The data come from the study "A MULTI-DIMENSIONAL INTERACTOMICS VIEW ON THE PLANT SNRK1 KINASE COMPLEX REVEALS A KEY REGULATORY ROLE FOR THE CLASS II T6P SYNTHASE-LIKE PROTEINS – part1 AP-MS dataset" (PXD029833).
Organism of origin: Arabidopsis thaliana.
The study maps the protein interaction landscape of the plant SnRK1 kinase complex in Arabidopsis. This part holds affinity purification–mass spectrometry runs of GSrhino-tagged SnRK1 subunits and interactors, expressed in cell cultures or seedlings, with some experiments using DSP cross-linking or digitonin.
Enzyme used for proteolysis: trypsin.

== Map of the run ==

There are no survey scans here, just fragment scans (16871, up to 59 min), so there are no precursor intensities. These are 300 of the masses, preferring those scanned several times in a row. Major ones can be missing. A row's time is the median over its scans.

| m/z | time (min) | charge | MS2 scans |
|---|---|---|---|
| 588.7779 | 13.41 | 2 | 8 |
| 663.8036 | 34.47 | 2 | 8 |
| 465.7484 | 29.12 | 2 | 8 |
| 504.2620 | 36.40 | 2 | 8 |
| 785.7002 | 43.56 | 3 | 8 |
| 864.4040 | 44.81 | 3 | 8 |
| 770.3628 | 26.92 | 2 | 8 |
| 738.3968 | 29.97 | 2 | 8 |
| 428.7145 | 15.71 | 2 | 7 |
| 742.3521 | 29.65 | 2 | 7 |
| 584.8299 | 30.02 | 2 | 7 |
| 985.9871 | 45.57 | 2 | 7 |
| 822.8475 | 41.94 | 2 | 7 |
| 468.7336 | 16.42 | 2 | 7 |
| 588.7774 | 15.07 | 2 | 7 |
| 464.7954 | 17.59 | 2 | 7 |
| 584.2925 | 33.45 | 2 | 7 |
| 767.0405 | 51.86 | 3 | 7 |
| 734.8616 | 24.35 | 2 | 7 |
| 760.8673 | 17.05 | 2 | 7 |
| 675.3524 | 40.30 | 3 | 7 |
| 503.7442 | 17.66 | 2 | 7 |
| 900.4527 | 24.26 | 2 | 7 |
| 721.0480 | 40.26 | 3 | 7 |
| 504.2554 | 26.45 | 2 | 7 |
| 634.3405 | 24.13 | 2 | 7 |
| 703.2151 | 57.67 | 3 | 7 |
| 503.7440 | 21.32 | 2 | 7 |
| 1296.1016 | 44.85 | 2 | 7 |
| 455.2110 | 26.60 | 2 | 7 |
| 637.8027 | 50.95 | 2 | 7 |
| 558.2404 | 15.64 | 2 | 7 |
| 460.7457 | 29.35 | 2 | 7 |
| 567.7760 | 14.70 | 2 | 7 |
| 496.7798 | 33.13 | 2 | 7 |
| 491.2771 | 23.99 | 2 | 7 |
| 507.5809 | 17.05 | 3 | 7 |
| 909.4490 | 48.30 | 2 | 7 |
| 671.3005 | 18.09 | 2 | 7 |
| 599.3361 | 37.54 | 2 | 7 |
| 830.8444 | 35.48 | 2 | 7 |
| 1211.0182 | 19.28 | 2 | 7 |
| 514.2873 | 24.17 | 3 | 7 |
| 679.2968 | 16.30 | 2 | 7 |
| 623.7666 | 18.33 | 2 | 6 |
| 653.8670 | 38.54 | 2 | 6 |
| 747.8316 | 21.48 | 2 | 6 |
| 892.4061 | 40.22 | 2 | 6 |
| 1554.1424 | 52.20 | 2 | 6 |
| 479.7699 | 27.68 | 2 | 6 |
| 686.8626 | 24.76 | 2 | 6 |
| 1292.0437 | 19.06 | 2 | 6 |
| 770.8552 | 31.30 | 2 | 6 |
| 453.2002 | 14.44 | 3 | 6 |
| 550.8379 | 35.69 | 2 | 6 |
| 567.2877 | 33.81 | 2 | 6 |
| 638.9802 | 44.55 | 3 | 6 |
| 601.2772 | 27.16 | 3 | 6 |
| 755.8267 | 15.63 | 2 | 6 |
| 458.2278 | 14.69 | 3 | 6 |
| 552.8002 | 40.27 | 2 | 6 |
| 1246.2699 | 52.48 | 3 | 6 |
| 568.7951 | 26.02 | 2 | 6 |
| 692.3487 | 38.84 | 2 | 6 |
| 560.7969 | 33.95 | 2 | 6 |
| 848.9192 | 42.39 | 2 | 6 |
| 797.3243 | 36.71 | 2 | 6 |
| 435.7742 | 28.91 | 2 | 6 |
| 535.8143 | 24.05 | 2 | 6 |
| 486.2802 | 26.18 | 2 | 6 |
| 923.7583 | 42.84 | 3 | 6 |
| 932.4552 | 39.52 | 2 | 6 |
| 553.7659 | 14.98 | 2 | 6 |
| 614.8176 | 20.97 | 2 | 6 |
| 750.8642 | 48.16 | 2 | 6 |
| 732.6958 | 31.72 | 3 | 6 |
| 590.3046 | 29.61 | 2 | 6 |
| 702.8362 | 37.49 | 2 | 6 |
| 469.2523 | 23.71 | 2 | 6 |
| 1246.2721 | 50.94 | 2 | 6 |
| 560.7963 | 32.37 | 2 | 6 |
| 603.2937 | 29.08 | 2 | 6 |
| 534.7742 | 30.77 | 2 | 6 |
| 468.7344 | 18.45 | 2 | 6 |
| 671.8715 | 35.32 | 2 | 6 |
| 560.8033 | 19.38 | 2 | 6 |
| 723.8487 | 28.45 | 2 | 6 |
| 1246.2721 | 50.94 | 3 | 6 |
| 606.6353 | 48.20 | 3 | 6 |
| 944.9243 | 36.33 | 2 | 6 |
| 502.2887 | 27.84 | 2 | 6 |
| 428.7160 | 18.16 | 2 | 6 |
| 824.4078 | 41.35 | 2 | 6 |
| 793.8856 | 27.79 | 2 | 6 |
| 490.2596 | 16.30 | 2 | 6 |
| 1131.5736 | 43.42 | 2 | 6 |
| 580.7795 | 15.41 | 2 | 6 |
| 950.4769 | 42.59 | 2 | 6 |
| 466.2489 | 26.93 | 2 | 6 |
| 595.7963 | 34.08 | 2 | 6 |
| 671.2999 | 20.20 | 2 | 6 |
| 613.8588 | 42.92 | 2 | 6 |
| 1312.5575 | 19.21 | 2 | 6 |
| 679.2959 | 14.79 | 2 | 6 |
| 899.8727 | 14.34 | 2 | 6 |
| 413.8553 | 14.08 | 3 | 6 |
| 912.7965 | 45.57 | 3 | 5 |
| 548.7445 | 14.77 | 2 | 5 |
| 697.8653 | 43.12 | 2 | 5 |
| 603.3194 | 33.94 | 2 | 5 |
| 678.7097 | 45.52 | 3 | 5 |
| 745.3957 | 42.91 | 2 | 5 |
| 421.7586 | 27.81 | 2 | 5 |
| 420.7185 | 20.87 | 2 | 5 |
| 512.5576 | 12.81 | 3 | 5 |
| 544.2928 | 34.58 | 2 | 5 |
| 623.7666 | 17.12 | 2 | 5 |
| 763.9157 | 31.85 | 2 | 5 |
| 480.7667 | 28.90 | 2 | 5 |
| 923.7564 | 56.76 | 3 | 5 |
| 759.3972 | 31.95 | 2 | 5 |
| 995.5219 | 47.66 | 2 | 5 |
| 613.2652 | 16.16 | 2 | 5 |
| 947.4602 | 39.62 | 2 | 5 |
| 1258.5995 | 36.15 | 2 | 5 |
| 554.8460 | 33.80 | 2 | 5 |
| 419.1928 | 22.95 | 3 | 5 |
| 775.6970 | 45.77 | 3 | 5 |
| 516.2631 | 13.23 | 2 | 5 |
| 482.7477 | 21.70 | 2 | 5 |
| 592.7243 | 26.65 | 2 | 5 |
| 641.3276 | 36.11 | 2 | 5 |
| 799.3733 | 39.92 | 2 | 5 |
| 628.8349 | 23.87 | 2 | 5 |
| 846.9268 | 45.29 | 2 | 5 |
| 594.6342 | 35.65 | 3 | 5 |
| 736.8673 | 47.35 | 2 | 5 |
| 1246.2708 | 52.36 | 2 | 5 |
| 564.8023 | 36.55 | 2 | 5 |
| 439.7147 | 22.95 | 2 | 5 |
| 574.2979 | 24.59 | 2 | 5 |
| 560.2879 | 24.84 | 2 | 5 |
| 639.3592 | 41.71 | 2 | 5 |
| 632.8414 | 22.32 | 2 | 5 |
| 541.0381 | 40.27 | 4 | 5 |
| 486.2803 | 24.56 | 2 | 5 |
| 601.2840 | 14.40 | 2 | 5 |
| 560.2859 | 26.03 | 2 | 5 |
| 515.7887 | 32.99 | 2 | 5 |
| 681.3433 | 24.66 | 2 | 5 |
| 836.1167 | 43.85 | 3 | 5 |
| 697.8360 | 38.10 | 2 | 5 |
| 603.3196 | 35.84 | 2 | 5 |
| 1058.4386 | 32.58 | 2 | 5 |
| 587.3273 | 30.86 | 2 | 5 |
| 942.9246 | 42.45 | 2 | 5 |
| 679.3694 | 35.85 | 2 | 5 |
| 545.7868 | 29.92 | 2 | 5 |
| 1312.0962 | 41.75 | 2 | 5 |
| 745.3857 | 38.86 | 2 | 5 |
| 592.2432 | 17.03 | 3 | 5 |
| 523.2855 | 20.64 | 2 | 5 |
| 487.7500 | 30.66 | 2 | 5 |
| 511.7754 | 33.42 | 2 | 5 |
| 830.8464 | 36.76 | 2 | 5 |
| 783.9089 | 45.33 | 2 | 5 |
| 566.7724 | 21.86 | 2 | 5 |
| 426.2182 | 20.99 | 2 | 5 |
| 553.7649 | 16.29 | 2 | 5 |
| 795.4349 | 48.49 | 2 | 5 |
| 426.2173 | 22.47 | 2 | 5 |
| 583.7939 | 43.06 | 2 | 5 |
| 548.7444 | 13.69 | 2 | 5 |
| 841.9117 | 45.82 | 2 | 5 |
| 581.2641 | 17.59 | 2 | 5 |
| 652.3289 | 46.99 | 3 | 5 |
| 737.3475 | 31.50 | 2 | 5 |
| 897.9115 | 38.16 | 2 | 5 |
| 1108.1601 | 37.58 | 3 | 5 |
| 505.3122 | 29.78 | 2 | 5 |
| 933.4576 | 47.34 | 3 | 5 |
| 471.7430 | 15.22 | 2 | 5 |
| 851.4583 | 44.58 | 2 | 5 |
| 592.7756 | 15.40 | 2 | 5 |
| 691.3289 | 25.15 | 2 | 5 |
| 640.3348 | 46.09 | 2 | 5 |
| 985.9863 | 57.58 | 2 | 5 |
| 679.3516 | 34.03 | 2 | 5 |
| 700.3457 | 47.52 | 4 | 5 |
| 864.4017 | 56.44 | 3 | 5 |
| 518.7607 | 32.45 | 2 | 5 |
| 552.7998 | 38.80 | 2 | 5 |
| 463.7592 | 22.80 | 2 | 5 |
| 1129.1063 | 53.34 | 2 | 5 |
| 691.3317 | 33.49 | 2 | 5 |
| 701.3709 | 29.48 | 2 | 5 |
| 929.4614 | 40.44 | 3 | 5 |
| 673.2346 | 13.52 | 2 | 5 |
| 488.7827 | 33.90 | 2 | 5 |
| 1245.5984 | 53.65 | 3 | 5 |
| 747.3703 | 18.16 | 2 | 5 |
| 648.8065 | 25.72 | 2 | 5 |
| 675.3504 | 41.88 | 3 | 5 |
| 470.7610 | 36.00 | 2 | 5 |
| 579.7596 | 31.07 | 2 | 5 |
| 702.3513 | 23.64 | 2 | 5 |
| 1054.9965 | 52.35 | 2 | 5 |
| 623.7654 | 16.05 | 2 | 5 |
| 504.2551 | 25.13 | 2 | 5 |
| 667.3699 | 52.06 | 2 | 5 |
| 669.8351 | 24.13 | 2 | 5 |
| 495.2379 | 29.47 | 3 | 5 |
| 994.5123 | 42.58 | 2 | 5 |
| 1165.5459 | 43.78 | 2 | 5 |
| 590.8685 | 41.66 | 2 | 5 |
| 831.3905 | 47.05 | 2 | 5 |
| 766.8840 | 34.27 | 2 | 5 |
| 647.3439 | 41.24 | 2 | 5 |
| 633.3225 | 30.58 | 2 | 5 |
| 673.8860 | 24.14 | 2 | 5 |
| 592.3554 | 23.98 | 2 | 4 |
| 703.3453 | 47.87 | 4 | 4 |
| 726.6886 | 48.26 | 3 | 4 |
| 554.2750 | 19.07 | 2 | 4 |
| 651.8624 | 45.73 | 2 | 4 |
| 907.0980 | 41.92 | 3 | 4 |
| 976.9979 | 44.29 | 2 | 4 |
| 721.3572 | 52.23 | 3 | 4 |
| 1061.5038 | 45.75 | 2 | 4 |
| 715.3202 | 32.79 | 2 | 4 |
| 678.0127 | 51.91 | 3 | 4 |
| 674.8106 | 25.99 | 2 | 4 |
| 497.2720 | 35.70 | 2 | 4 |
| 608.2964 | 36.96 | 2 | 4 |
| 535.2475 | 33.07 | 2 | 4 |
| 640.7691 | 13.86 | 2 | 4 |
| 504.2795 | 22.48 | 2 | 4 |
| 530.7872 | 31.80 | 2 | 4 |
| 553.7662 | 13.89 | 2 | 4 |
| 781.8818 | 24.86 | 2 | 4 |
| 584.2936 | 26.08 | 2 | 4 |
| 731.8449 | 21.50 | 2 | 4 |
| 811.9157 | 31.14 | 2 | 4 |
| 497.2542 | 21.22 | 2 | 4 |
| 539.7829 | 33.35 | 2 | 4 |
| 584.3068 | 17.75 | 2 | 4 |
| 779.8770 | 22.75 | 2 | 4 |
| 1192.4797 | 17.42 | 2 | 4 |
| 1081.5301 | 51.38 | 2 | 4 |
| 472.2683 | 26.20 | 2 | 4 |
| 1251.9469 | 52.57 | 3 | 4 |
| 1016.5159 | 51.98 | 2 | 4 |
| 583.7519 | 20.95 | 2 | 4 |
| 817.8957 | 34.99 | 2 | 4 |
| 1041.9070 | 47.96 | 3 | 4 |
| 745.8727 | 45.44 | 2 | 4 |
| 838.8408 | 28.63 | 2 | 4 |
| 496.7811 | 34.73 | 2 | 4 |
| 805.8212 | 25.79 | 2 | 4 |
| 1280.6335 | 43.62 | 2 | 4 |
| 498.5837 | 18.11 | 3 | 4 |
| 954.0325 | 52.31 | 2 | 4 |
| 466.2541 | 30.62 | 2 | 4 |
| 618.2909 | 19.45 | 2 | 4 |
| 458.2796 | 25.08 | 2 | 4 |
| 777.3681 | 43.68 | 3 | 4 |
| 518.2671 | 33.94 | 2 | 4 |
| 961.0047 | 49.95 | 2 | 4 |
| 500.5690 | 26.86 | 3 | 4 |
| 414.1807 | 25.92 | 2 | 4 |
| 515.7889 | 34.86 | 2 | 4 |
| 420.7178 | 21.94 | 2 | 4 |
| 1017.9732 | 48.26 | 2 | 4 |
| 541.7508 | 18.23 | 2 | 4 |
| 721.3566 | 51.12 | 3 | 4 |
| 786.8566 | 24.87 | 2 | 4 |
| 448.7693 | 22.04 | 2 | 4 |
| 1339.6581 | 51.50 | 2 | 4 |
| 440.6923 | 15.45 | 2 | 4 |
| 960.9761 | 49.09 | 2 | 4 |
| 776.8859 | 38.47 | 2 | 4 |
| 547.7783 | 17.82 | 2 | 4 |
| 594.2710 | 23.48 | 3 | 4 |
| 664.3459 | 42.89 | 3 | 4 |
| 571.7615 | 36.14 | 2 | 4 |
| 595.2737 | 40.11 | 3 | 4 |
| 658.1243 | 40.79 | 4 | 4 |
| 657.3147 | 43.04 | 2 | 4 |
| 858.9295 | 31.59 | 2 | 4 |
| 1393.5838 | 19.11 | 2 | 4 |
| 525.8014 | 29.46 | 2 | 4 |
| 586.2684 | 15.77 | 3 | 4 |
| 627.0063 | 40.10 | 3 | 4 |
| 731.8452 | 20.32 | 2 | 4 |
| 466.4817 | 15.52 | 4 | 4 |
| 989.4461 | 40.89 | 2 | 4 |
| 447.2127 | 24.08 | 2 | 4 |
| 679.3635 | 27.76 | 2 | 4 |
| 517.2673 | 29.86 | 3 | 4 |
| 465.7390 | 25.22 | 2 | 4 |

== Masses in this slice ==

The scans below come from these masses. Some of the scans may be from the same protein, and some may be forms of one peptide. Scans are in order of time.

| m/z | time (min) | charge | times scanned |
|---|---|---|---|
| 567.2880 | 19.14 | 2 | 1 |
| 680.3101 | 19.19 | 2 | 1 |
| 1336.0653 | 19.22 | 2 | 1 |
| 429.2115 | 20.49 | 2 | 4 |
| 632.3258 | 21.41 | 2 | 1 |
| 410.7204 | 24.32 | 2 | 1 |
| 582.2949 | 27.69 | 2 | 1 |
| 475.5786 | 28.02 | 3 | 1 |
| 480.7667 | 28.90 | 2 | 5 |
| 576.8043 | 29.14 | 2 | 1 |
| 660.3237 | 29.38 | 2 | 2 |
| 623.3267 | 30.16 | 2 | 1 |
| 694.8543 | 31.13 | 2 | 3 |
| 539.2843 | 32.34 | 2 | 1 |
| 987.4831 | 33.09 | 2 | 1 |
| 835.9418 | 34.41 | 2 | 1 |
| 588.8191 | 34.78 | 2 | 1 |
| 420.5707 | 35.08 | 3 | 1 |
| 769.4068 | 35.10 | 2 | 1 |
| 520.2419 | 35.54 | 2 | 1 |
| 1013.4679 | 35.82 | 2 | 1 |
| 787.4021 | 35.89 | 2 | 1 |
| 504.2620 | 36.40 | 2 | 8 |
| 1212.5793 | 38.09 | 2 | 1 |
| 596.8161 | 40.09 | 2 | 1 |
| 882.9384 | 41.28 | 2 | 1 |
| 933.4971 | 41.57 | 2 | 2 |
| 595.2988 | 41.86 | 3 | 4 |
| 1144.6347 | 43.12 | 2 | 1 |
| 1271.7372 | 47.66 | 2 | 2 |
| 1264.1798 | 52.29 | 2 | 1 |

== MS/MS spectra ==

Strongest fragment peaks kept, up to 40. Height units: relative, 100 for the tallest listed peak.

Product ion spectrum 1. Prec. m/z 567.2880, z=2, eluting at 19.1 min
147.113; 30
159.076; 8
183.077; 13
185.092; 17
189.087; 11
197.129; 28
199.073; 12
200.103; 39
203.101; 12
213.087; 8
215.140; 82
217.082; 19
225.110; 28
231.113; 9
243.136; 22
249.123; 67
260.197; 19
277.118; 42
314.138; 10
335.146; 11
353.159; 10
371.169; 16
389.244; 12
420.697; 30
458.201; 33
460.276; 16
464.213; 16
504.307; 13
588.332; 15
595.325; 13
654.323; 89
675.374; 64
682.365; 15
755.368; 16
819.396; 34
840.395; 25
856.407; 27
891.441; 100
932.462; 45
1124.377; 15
Fragment ions:
147.113  y1
260.197  y2
389.244  y3
460.276  y4
588.332  y5
675.374  y6
891.441  y8
243.136  b2
215.140  a2
Proposed sequence: ELSESQAEIK
Probability correct: 0.99

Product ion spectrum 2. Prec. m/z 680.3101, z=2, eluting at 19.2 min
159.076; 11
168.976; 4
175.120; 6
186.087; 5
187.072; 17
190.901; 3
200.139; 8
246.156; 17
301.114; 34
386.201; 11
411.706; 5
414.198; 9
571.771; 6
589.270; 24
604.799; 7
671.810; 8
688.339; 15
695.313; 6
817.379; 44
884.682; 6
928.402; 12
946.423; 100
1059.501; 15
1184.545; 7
Fragment ions:
175.120  y1
246.156  y2
589.270  y5
688.339  y6
817.379  y7
946.423  y8
1059.501  y9
187.072  b2
301.114  b3
414.198  b4
159.076  a2
386.201  a4
186.087  internal AN
Proposed sequence: DANIEEVNNDAR
Probability correct: 0.99

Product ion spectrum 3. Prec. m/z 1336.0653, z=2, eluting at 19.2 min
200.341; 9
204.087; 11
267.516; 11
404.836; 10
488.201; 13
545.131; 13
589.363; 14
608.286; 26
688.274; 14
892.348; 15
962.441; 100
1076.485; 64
Fragment ions:
608.286  y6
962.441  y9
1076.485  y10
688.274  b7-H2O
Proposed sequence: MTDAEASANGSGESSTVNPQEGTSSEK
Probability correct: 0.60
Competing matches: anything else [0.40]

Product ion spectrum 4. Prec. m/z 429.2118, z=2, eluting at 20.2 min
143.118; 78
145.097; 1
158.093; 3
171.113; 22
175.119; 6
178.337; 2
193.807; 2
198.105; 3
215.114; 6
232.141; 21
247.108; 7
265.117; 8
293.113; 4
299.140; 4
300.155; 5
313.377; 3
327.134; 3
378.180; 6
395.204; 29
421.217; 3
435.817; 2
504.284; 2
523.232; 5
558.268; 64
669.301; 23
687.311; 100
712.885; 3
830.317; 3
Fragment ions:
175.119  y1
232.141  y2
395.204  y3
558.268  y4
687.311  y5
171.113  b2
300.155  b3
158.093  y1-NH3
215.114  y2-NH3
378.180  y3-NH3
669.301  y5-H2O
143.118  a2
265.117  internal EY-CO
293.113  internal EY
299.140  internal YY-CO
327.134  internal YY
Proposed sequence: GLEYYGR
Probability correct: 0.99

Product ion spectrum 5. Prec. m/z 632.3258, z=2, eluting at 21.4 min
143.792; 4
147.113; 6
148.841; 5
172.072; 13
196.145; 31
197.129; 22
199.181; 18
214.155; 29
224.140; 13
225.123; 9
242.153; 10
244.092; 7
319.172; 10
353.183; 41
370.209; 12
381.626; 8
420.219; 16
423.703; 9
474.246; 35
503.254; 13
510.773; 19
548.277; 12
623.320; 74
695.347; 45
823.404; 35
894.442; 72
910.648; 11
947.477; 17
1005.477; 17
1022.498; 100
Fragment ions:
319.172  y3
420.219  y4
548.277  y5
695.347  y6
823.404  y7
894.442  y8
1022.498  y9
242.153  b2
370.209  b3
1005.477  y9-NH3
224.140  b2-H2O
225.123  b2-NH3
353.183  b3-NH3
214.155  a2
623.320  precursor-H2O++
Proposed sequence: QIQAQFQTSGR
Probability correct: 0.99

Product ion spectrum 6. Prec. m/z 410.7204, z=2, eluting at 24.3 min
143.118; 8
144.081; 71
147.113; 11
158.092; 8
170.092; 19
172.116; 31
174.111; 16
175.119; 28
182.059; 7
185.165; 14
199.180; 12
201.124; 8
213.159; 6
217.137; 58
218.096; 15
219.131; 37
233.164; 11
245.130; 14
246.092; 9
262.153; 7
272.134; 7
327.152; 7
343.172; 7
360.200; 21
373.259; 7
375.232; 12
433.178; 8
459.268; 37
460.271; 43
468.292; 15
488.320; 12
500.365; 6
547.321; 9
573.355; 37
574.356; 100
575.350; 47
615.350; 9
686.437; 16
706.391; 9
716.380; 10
Fragment ions:
175.119  y1
262.153  y2
375.232  y3
488.320  y4
575.350  y5
706.391  y6
246.092  b2
158.092  y1-NH3
218.096  a2
Proposed sequence: NMSLISR
Probability correct: 0.99

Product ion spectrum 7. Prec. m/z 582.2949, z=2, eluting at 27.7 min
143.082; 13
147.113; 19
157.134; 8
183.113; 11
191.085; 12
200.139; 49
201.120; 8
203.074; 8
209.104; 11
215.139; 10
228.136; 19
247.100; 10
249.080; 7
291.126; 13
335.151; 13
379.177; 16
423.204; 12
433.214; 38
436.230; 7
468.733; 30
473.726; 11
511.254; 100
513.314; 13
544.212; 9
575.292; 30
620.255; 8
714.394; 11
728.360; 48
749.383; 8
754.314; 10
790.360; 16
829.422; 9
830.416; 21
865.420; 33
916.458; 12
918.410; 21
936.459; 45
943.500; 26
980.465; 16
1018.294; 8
Fragment ions:
147.113  y1
728.360  y6
865.420  y7
433.214  y7++
936.459  y8
468.733  y8++
228.136  b2
436.230  b4
918.410  b8
754.314  b7-NH3
200.139  a2
209.104  internal AH
Proposed sequence: NIAHGYDFVK
Probability correct: 0.99

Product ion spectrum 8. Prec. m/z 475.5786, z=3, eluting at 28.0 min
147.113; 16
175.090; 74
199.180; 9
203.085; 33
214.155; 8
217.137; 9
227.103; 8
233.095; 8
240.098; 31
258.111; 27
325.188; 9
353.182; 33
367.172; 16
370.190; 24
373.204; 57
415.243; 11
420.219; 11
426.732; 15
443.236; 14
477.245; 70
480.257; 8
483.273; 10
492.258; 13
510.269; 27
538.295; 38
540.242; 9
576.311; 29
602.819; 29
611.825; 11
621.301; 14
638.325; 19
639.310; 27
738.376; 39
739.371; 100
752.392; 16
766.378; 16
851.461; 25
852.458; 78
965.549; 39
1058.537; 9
Fragment ions:
147.113  y1
373.204  y3
510.269  y4
638.325  y5
739.371  y6
370.190  y6++
852.458  y7
426.732  y7++
965.549  y8
483.273  y8++
611.825  y10++
203.085  b2
492.258  y4-H2O
621.301  y5-NH3
538.295  y9-H2O++
602.819  y10-H2O++
175.090  a2
227.103  internal PE
367.172  internal TQH
480.257  internal LTQH
Proposed sequence: AMEQLLTQHPEK
Probability correct: 0.99

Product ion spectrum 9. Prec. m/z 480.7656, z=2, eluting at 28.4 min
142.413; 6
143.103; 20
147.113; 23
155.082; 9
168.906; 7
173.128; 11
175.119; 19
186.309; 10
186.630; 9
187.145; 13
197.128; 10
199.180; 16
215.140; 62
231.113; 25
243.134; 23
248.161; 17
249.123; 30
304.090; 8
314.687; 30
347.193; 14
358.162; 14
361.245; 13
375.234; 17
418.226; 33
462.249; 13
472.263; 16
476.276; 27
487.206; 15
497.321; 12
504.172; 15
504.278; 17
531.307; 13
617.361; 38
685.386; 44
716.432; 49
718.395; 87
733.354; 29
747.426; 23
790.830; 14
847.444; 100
Fragment ions:
147.113  y1
248.161  y2
361.245  y3
476.276  y4
718.395  y6
847.444  y7
243.134  b2
215.140  a2
358.162  internal ELD
487.206  internal EELD
Proposed sequence: IEELDITK
Probability correct: 0.99
Further peaks fit a co-eluting peptide: NQVLESLR [z=2] - y1 175.119, y3 375.234, y4 504.278, y5 617.361, y6 716.432

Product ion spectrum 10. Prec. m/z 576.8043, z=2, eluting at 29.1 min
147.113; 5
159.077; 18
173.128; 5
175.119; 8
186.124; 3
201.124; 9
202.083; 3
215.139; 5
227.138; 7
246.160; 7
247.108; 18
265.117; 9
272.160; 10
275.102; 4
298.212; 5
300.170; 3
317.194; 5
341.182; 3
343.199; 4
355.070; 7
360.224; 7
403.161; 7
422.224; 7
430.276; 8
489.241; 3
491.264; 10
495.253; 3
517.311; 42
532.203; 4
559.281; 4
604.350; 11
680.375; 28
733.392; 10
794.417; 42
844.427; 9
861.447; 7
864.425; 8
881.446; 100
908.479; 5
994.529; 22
Fragment ions:
175.119  y1
246.160  y2
317.194  y3
430.276  y4
517.311  y5
680.375  y6
794.417  y7
881.446  y8
994.529  y9
159.077  b2
272.160  b3
300.170  y3-NH3
864.425  y8-NH3
341.182  b4-H2O
173.128  internal LS-CO
201.124  internal LS
202.083  internal SN
343.199  internal SLAA
Proposed sequence: SALSNYSLAAR
Probability correct: 0.99

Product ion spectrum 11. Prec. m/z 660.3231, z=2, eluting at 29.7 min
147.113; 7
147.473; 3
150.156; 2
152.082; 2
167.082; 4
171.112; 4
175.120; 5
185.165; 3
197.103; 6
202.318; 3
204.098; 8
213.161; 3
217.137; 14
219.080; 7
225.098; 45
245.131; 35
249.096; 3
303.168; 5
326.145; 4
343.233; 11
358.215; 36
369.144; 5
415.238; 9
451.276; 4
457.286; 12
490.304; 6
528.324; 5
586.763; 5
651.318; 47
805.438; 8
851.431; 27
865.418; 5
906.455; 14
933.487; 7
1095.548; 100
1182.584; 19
Fragment ions: no assignments
Proposed sequence: not identified

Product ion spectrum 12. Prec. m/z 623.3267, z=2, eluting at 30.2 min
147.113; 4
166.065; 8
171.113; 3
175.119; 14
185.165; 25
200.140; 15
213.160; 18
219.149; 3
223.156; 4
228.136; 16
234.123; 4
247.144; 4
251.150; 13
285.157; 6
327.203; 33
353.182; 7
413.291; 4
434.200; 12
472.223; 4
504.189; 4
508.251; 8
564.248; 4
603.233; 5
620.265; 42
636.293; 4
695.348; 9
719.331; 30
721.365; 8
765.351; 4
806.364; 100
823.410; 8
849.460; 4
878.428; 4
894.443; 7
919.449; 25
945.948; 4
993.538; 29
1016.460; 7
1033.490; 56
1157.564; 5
Fragment ions:
175.119  y1
806.364  y6
919.449  y7
1033.490  y8
213.160  b2
327.203  b3
1016.460  y8-NH3
185.165  a2
200.140  internal IN-CO
228.136  internal IN
Proposed sequence: VININQHDHR
Probability correct: 0.90

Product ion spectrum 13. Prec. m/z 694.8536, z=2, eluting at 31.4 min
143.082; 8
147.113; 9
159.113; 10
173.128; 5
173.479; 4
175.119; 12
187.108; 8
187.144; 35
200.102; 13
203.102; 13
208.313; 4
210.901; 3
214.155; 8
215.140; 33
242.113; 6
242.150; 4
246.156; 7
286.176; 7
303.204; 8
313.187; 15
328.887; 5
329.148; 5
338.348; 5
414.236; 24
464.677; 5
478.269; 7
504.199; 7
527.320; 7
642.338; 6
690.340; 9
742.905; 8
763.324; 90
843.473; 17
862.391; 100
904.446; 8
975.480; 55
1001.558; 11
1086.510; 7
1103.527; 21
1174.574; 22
Fragment ions:
175.119  y1
246.156  y2
763.324  y7
862.391  y8
975.480  y9
1103.527  y10
1174.574  y11
215.140  b2
286.176  b3
414.236  b4
527.320  b5
1086.510  y10-NH3
187.144  a2
200.102  internal AQ
214.155  internal QI-CO
242.150  internal QI
313.187  internal LAQ
Proposed sequence: TLAQIVGSEDEAR
Probability correct: 0.99

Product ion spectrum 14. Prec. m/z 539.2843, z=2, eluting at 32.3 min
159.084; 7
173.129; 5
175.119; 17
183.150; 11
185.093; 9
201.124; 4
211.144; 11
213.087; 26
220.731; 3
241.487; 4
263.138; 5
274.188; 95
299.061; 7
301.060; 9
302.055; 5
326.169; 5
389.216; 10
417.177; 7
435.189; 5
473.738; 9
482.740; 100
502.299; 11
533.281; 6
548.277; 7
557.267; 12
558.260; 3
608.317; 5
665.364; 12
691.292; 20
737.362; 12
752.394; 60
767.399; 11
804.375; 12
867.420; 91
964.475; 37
Fragment ions:
175.119  y1
274.188  y2
389.216  y3
502.299  y4
665.364  y5
752.394  y6
867.420  y7
964.475  y8
482.740  y8++
211.144  b2
326.169  b3
804.375  b7
473.738  y8-H2O++
558.260  b5-H2O
183.150  a2
185.093  internal PD-CO
213.087  internal PD
691.292  internal PDSYLD
Proposed sequence: LPDSYLDVR
Probability correct: 0.99

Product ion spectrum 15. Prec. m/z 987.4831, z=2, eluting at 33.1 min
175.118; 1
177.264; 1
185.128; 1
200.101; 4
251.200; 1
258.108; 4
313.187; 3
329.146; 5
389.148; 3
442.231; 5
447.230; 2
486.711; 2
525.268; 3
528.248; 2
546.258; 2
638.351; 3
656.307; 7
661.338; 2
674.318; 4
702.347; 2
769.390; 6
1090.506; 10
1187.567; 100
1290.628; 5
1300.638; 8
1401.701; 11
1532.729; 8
Fragment ions:
175.118  y1
702.347  y6
1090.506  y10
1187.567  y11
1300.638  y12
1401.701  y13
1532.729  y14
185.128  b2
313.187  b3
442.231  b4
674.318  b6
656.307  b6-H2O
769.390  b7-H2O
200.101  internal AQ
258.108  internal QE
329.146  internal EAQ
389.148  internal QEM
Proposed sequence: ALQEMTIPTASEAQEQAR
Probability correct: 0.99

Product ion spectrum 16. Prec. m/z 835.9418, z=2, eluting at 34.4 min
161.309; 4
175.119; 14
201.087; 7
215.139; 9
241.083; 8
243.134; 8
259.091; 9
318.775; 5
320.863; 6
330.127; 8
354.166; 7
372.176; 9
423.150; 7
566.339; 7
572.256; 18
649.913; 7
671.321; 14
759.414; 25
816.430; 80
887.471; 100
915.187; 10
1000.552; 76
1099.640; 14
Fragment ions:
175.119  y1
759.414  y8
816.430  y9
887.471  y10
1000.552  y11
1099.640  y12
243.134  b2
372.176  b3
572.256  b5
671.321  b6
354.166  b3-H2O
215.139  a2
201.087  internal EA
241.083  internal EE-H2O
259.091  internal EE
330.127  internal EEA
Proposed sequence: ELEEAVLAGGTAANAVR
Probability correct: 0.99

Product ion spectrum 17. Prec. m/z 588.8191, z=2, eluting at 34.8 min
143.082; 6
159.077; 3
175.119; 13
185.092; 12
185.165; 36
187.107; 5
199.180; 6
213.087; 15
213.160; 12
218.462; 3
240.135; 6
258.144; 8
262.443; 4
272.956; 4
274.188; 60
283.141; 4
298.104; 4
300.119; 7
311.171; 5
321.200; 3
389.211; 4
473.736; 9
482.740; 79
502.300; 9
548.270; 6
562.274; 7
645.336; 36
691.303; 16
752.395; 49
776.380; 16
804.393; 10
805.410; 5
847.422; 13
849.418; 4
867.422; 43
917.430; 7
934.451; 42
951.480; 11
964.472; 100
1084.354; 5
Compared with scan 14, this peptide measures about 99.07 Da heavier. Shared peaks include scan 14's y1, y2, y3, y4, y6, y7, y8 and y8++.
Fragment ions:
175.119  y1
274.188  y2
389.211  y3
502.300  y4
752.395  y6
867.422  y7
964.472  y8
482.740  y8++
213.160  b2
849.418  y7-H2O
473.736  y8-H2O++
185.165  a2
185.092  internal PD-CO
213.087  internal PD
300.119  internal PDS
Proposed sequence: VLPDSYLDVR
Probability correct: 0.99

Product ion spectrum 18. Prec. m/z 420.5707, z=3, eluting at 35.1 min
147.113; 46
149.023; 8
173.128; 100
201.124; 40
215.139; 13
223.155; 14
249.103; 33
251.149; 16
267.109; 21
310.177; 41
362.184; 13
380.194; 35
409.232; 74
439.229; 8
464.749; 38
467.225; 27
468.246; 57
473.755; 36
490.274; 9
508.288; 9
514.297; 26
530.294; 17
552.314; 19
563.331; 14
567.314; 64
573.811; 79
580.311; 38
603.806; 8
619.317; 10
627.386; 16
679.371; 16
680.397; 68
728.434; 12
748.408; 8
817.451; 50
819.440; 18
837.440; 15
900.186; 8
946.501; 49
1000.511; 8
Fragment ions:
147.113  y1
310.177  y2
468.246  y4
567.314  y5
680.397  y6
817.451  y7
409.232  y7++
946.501  y8
473.755  y8++
530.294  y9++
573.811  y10++
201.124  b2
580.311  b5
464.749  y8-H2O++
173.128  a2
552.314  a5
223.155  internal HI-CO
251.149  internal HI
267.109  internal EH
362.184  internal IEH-H2O
380.194  internal IEH
467.225  internal SIEH
Proposed sequence: LSIEHIVSAYK
Probability correct: 0.99

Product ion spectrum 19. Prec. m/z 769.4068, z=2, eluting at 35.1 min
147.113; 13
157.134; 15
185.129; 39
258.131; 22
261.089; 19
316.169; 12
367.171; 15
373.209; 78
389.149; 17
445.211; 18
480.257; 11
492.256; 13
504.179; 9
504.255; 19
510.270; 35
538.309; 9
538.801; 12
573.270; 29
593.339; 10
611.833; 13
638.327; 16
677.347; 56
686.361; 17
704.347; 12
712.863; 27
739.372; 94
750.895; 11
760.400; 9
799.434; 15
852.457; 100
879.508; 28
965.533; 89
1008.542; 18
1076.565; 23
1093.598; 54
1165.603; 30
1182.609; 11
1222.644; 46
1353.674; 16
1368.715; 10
Relative to scan 8, this peptide measures about 113.09 Da heavier. Recurring here: that scan's y1, y3, y4, y5, y6, y7 and y8. Moved by the same mass: scan 8's b2 to 316.169 (b3 here).
Fragment ions:
147.113  y1
373.209  y3
510.270  y4
638.327  y5
739.372  y6
852.457  y7
965.533  y8
1093.598  y9
1222.644  y10
1353.674  y11
677.347  y11++
712.863  y12++
185.129  b2
316.169  b3
445.211  b4
573.270  b5
686.361  b6
799.434  b7
1165.603  b10
492.256  y4-H2O
1076.565  y9-NH3
704.347  y12-NH3++
157.134  a2
760.400  precursor-H2O++
261.089  internal ME
367.171  internal TQH
389.149  internal MEQ
480.257  internal LTQH
Proposed sequence: LAMEQLLTQHPEK
Probability correct: 0.99

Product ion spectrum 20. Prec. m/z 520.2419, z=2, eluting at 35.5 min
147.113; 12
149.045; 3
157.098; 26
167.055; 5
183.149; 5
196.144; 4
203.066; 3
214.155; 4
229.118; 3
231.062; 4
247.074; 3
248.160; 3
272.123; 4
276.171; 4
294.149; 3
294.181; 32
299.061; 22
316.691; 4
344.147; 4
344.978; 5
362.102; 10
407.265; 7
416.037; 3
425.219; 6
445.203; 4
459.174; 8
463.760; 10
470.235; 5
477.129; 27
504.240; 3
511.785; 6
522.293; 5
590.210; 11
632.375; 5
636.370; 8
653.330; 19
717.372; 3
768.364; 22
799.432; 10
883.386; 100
Fragment ions:
147.113  y1
294.181  y2
407.265  y3
522.293  y4
653.330  y5
768.364  y6
883.386  y7
157.098  b2
272.123  b3
276.171  y2-H2O
203.066  internal DD-CO
229.118  internal DI
231.062  internal DD
247.074  internal DM
362.102  internal DDM
477.129  internal DDMD
Proposed sequence: GVDDMDIFK
Probability correct: 0.99

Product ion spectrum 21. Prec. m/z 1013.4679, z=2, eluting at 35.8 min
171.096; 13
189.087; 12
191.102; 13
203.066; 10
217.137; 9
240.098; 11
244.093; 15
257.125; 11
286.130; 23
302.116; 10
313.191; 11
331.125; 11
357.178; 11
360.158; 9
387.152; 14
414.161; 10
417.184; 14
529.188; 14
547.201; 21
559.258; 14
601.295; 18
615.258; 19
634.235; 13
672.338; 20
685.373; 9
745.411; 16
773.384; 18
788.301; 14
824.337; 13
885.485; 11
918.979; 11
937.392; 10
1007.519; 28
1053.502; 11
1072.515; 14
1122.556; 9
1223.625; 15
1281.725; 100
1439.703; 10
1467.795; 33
Fragment ions:
191.102  y2
824.337  y8
937.392  y9
360.158  b3
417.184  b4
601.295  b6
672.338  b7
773.384  b8
1072.515  b11-NH3
217.137  a2
331.125  internal SDQ
357.178  internal DGLA
Proposed sequence: MLDGLAATNTTISDQTDSTA
Probability correct: 0.90

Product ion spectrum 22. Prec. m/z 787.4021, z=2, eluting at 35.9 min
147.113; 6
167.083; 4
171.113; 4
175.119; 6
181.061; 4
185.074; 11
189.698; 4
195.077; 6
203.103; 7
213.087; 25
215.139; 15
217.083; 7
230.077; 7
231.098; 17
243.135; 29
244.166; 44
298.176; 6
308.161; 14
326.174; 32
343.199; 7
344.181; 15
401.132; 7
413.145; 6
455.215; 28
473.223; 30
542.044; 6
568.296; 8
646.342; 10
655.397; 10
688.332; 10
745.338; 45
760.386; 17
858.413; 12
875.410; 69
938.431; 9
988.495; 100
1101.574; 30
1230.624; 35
Fragment ions:
147.113  y1
244.166  y2
646.342  y6
760.386  y7
875.410  y8
988.495  y9
1101.574  y10
1230.624  y11
231.098  b2
344.181  b3
473.223  b4
213.087  b2-H2O
326.174  b3-H2O
455.215  b4-H2O
568.296  b5-H2O
203.103  a2
215.139  internal TI
230.077  internal N[+0.9840]N
243.135  internal IE
Proposed sequence: ETIEILN[+0.9840]NLSSDPK
Probability correct: 0.95

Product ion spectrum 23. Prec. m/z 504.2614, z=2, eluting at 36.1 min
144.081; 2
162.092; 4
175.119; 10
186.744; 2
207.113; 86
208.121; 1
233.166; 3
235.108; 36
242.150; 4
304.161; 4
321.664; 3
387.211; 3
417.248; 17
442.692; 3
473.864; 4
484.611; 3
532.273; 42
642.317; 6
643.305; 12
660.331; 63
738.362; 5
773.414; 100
Fragment ions:
175.119  y1
304.161  y2
417.248  y3
532.273  y4
660.331  y5
773.414  y6
387.211  y6++
235.108  b2
642.317  y5-H2O
643.305  y5-NH3
321.664  y5-H2O++
207.113  a2
242.150  internal LQ
Proposed sequence: SFLQDLER
Probability correct: 0.50
Competing matches: SFIQDLER [0.50]
The sequence fits with Ile and with Leu.

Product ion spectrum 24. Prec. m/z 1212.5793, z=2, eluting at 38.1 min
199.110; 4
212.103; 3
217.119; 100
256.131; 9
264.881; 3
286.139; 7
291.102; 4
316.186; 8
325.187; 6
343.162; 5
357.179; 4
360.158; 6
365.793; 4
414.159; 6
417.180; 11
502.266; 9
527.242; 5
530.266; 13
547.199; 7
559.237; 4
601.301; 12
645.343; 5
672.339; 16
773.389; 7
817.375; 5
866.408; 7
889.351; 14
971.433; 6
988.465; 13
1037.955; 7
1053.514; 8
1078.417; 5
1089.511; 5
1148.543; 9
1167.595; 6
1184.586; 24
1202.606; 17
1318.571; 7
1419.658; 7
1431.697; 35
Relative to scan 21, this peptide measures about 398.22 Da heavier. Shared peaks include that scan's b3, b4, b6, b7 and b8.
Fragment ions:
217.119  y2
316.186  y3
360.158  b3
417.180  b4
530.266  b5
601.301  b6
672.339  b7
773.389  b8
988.465  b10
1202.606  b12
199.110  y2-H2O
1419.658  y14-NH3
1184.586  b12-H2O
502.266  a5
286.139  internal LDG
357.179  internal DGLA
Proposed sequence: MLDGLAATNTTISDQTDSTATVPT
Probability correct: 0.90

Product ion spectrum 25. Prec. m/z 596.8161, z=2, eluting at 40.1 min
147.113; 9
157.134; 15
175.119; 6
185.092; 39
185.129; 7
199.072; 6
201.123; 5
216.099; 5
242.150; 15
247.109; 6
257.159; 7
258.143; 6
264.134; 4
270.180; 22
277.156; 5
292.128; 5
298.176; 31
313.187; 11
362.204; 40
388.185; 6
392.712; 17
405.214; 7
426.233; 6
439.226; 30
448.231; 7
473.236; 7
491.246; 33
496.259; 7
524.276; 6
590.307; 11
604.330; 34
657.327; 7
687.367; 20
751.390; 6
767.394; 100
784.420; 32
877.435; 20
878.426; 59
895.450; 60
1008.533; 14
Fragment ions:
147.113  y1
362.204  y3
491.246  y4
604.330  y5
767.394  y6
895.450  y7
448.231  y7++
1008.533  y8
185.092  b2
298.176  b3
426.233  b4
257.159  y2-H2O
258.143  y2-NH3
473.236  y4-H2O
877.435  y7-H2O
878.426  y7-NH3
439.226  y7-H2O++
496.259  y8-NH3++
270.180  a3
157.134  internal AL-CO
185.129  internal AL
216.099  internal SQ
242.150  internal LQ
264.134  internal QY-CO
277.156  internal YL
292.128  internal QY
313.187  internal ALQ
405.214  internal LQY
Proposed sequence: [+42.0106]-AALQYLESQK
Probability correct: 0.99

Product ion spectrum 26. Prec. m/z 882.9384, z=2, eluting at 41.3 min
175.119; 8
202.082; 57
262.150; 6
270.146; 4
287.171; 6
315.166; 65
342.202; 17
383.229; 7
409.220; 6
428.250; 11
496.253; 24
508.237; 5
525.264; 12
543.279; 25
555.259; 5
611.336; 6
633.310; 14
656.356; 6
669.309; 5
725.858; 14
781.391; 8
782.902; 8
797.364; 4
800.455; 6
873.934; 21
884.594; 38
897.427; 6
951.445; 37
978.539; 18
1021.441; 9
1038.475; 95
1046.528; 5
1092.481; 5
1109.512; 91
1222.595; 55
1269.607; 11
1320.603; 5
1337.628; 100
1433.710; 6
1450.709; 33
Fragment ions:
175.119  y1
262.150  y2
409.220  y3
496.253  y4
633.310  y5
951.445  y8
1038.475  y9
1109.512  y10
555.259  y10++
1222.595  y11
1337.628  y12
669.309  y12++
1450.709  y13
725.858  y13++
202.082  b2
315.166  b3
428.250  b4
543.279  b5
656.356  b6
1021.441  y9-NH3
1092.481  y10-NH3
1320.603  y12-NH3
525.264  b5-H2O
287.171  a3
873.934  precursor-H2O++
342.202  internal LLD
Proposed sequence: SNLLDLASGNFHSFSR
Probability correct: 0.99

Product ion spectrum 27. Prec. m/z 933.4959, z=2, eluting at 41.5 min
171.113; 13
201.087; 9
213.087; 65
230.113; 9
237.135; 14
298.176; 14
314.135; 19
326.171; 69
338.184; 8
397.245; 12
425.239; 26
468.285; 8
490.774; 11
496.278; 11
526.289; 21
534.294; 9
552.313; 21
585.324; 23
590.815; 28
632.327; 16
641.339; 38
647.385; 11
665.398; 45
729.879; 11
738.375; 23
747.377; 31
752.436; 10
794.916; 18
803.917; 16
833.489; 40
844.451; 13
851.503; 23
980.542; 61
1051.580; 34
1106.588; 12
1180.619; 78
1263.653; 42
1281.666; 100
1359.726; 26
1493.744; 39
Fragment ions:
585.324  y6
237.135  b2
338.184  b3
552.313  b5
665.398  b6
752.436  b7
851.503  b8
980.542  b9
490.774  b9++
1051.580  b10
526.289  b10++
1180.619  b11
590.815  b11++
1281.666  b12
641.339  b12++
1493.744  b14
747.377  b14++
803.917  b15++
647.385  b6-H2O
833.489  b8-H2O
1263.653  b12-H2O
632.327  b12-H2O++
738.375  b14-H2O++
794.916  b15-H2O++
844.451  b16-H2O++
171.113  internal VA
201.087  internal EA
213.087  internal PD
314.135  internal TPD
326.171  internal PDL
425.239  internal PDLV
496.278  internal PDLVA
Proposed sequence: VHTTLLSVEAETPDLVAA
Probability correct: 0.99

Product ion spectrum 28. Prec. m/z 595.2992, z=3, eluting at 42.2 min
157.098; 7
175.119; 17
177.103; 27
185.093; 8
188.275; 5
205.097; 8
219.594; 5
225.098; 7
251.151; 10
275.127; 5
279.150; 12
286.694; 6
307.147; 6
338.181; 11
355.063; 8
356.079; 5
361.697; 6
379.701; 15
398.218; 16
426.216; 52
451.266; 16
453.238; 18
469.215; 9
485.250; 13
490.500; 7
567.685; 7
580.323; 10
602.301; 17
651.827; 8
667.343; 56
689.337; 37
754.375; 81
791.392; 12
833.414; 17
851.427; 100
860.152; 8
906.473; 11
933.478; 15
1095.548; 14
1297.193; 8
Fragment ions:
175.119  y1
338.181  y2
451.266  y3
667.343  y5
754.375  y6
851.427  y7
426.216  y7++
1095.548  y9
205.097  b2
602.301  b5
689.337  b6
833.414  y7-H2O
177.103  a2
157.098  internal SP-CO
185.093  internal SP
225.098  internal HS
251.151  internal LH
398.218  internal FLH
485.250  internal FLHS
Proposed sequence: GFFLHSPFPSSEIYR
Probability correct: 0.99

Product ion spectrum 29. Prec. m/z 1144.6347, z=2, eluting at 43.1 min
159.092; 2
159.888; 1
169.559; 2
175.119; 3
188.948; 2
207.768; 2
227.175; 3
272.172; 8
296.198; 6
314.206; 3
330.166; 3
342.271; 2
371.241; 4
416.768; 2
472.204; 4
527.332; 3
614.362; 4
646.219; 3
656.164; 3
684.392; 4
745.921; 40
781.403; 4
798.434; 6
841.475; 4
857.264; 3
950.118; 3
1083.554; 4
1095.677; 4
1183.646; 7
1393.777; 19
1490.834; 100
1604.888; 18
Fragment ions:
175.119  y1
272.172  y2
371.241  y3
527.332  y5
614.362  y6
1183.646  y11
1393.777  y13
1490.834  y14
745.921  y14++
1604.888  y15
227.175  b2
314.206  b3
684.392  b6
798.434  b7
296.198  b3-H2O
781.403  b7-NH3
330.166  internal SIE
Proposed sequence: LLSIEQNPPINEVVQSGVVPR
Probability correct: 0.99

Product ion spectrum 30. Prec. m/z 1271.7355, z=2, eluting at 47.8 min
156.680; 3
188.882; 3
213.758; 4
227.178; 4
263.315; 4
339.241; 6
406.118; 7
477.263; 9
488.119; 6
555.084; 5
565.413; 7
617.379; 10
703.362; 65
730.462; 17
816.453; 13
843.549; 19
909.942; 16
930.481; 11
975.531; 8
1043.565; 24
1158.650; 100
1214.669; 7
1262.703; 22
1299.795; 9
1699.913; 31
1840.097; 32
Fragment ions:
477.263  y4
703.362  y6
816.453  y7
930.481  y8
1043.565  y9
1699.913  y15
975.531  y17++
1158.650  y21++
227.178  b2
730.462  b7
843.549  b8
1299.795  b12
1840.097  b17
617.379  internal PVGIHI
Proposed sequence: ILPVGIHISQLQSILNLPETQTK
Probability correct: 0.90

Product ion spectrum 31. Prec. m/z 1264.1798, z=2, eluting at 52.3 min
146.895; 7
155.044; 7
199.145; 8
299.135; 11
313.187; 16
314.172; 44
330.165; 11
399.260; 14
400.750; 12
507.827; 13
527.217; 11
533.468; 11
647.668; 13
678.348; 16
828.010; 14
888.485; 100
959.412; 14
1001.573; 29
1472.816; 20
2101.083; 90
Fragment ions:
678.348  y6
888.485  y8
1001.573  y9
2101.083  y19
199.145  b2
314.172  b3
299.135  internal PNS
330.165  internal SIE
Proposed sequence: VVDIPNSMTVLDELLPISIEMAK
Probability correct: 0.85
Competing matches: VVNIPNSMTVLDELLPISIEMAK with an M+1 precursor [0.05]
Different peptides fit this precursor.

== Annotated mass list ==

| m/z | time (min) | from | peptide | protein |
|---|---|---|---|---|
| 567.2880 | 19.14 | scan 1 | ELSESQAEIK | MAP70.3 |
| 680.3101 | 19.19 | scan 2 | DANIEEVNNDAR | VCR |
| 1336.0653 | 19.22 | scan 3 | MTDAEASANGSGESSTVNPQEGTSSEK (uncertain) | UBP6, if the peptide is right |
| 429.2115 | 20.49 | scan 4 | GLEYYGR | TPS5 (or a close relative) |
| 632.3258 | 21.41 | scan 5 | QIQAQFQTSGR | VCR |
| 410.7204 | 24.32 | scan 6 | NMSLISR | rps18 |
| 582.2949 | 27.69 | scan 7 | NIAHGYDFVK | PPC3-1.2 |
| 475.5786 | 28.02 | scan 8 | AMEQLLTQHPEK | TPS5 |
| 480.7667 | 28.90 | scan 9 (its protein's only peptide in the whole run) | IEELDITK | LHP1 (rests on one peptide) |
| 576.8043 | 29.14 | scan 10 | SALSNYSLAAR | UBP6 |
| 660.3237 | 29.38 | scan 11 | unlabelled | - |
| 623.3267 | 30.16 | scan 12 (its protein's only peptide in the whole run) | VININQHDHR | Cysteine/Histidine-rich C1 domain family protein (A0A178V4A3) (rests on one peptide) |
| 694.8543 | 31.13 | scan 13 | TLAQIVGSEDEAR | MORF8 |
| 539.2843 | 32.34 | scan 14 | LPDSYLDVR | MORF8 |
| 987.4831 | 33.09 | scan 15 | ALQEMTIPTASEAQEQAR | LETM1 |
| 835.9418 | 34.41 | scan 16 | ELEEAVLAGGTAANAVR | MAP70.3 |
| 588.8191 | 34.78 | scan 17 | VLPDSYLDVR | MORF8 |
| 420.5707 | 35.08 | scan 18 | LSIEHIVSAYK | TPS5 |
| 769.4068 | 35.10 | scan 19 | LAMEQLLTQHPEK | TPS5 |
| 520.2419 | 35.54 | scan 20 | GVDDMDIFK | TPS5 (or a close relative) |
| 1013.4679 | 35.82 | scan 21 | MLDGLAATNTTISDQTDSTA | TPS5 |
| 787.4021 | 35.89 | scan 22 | ETIEILN[+0.9840]NLSSDPK | TPS5 |
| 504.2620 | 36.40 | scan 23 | SFLQDLER (I or L uncertain) | TPS5 (or a close relative) |
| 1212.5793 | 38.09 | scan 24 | MLDGLAATNTTISDQTDSTATVPT | TPS5 |
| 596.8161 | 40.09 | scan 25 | [+42.0106]-AALQYLESQK | RPN9B |
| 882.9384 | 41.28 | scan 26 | SNLLDLASGNFHSFSR | TPS5 |
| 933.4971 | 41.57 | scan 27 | VHTTLLSVEAETPDLVAA | RPN9B (or a close relative) |
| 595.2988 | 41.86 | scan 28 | GFFLHSPFPSSEIYR | TPS5 (or a close relative) |
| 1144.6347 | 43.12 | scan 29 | LLSIEQNPPINEVVQSGVVPR | IMPA3 |
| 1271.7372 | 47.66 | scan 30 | ILPVGIHISQLQSILNLPETQTK | TPS5 |
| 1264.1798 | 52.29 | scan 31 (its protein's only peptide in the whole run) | VVDIPNSMTVLDELLPISIEMAK | RHM2 (rests on one peptide) |

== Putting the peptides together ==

- Scans 1 and 16: 2 peptides of Microtubule-associated protein 70-3 (MAP70.3, Q9ZUA3). These scans cover residues 92-101 and 278-294 of its 629 residues.
- Scans 2 and 5: 2 peptides of Varicose-related protein (VCR, Q9LTT9). These scans cover residues 761-772 and 1078-1088 of its 1340 residues.
- Scans 4, 8, 18, 19, 20, 21, 22, 23, 24, 26, 28 and 30: 12 peptides of Alpha,alpha-trehalose-phosphate synthase [UDP-forming] 5 (TPS5, O23617). These scans cover residues 7-22, 226-240, 289-295, 301-323, 339-347, 354-366, 539-546, 577-587, 615-628 and 835-858 of its 862 residues. 4 of the peptides could also come from a close relative.
- Scans 13, 14 and 17: 3 peptides of Multiple organellar RNA editing factor 8, chloroplastic/mitochondrial (MORF8, Q9LKA5). These scans cover residues 123-135 and 170-179 of its 395 residues.
- Scans 25 and 27: 2 peptides of 26S proteasome non-ATPase regulatory subunit 13 homolog B (RPN9B, Q8GYA6). These scans cover residues 2-11 and 369-386 of its 386 residues. 1 of the peptides could also come from a close relative.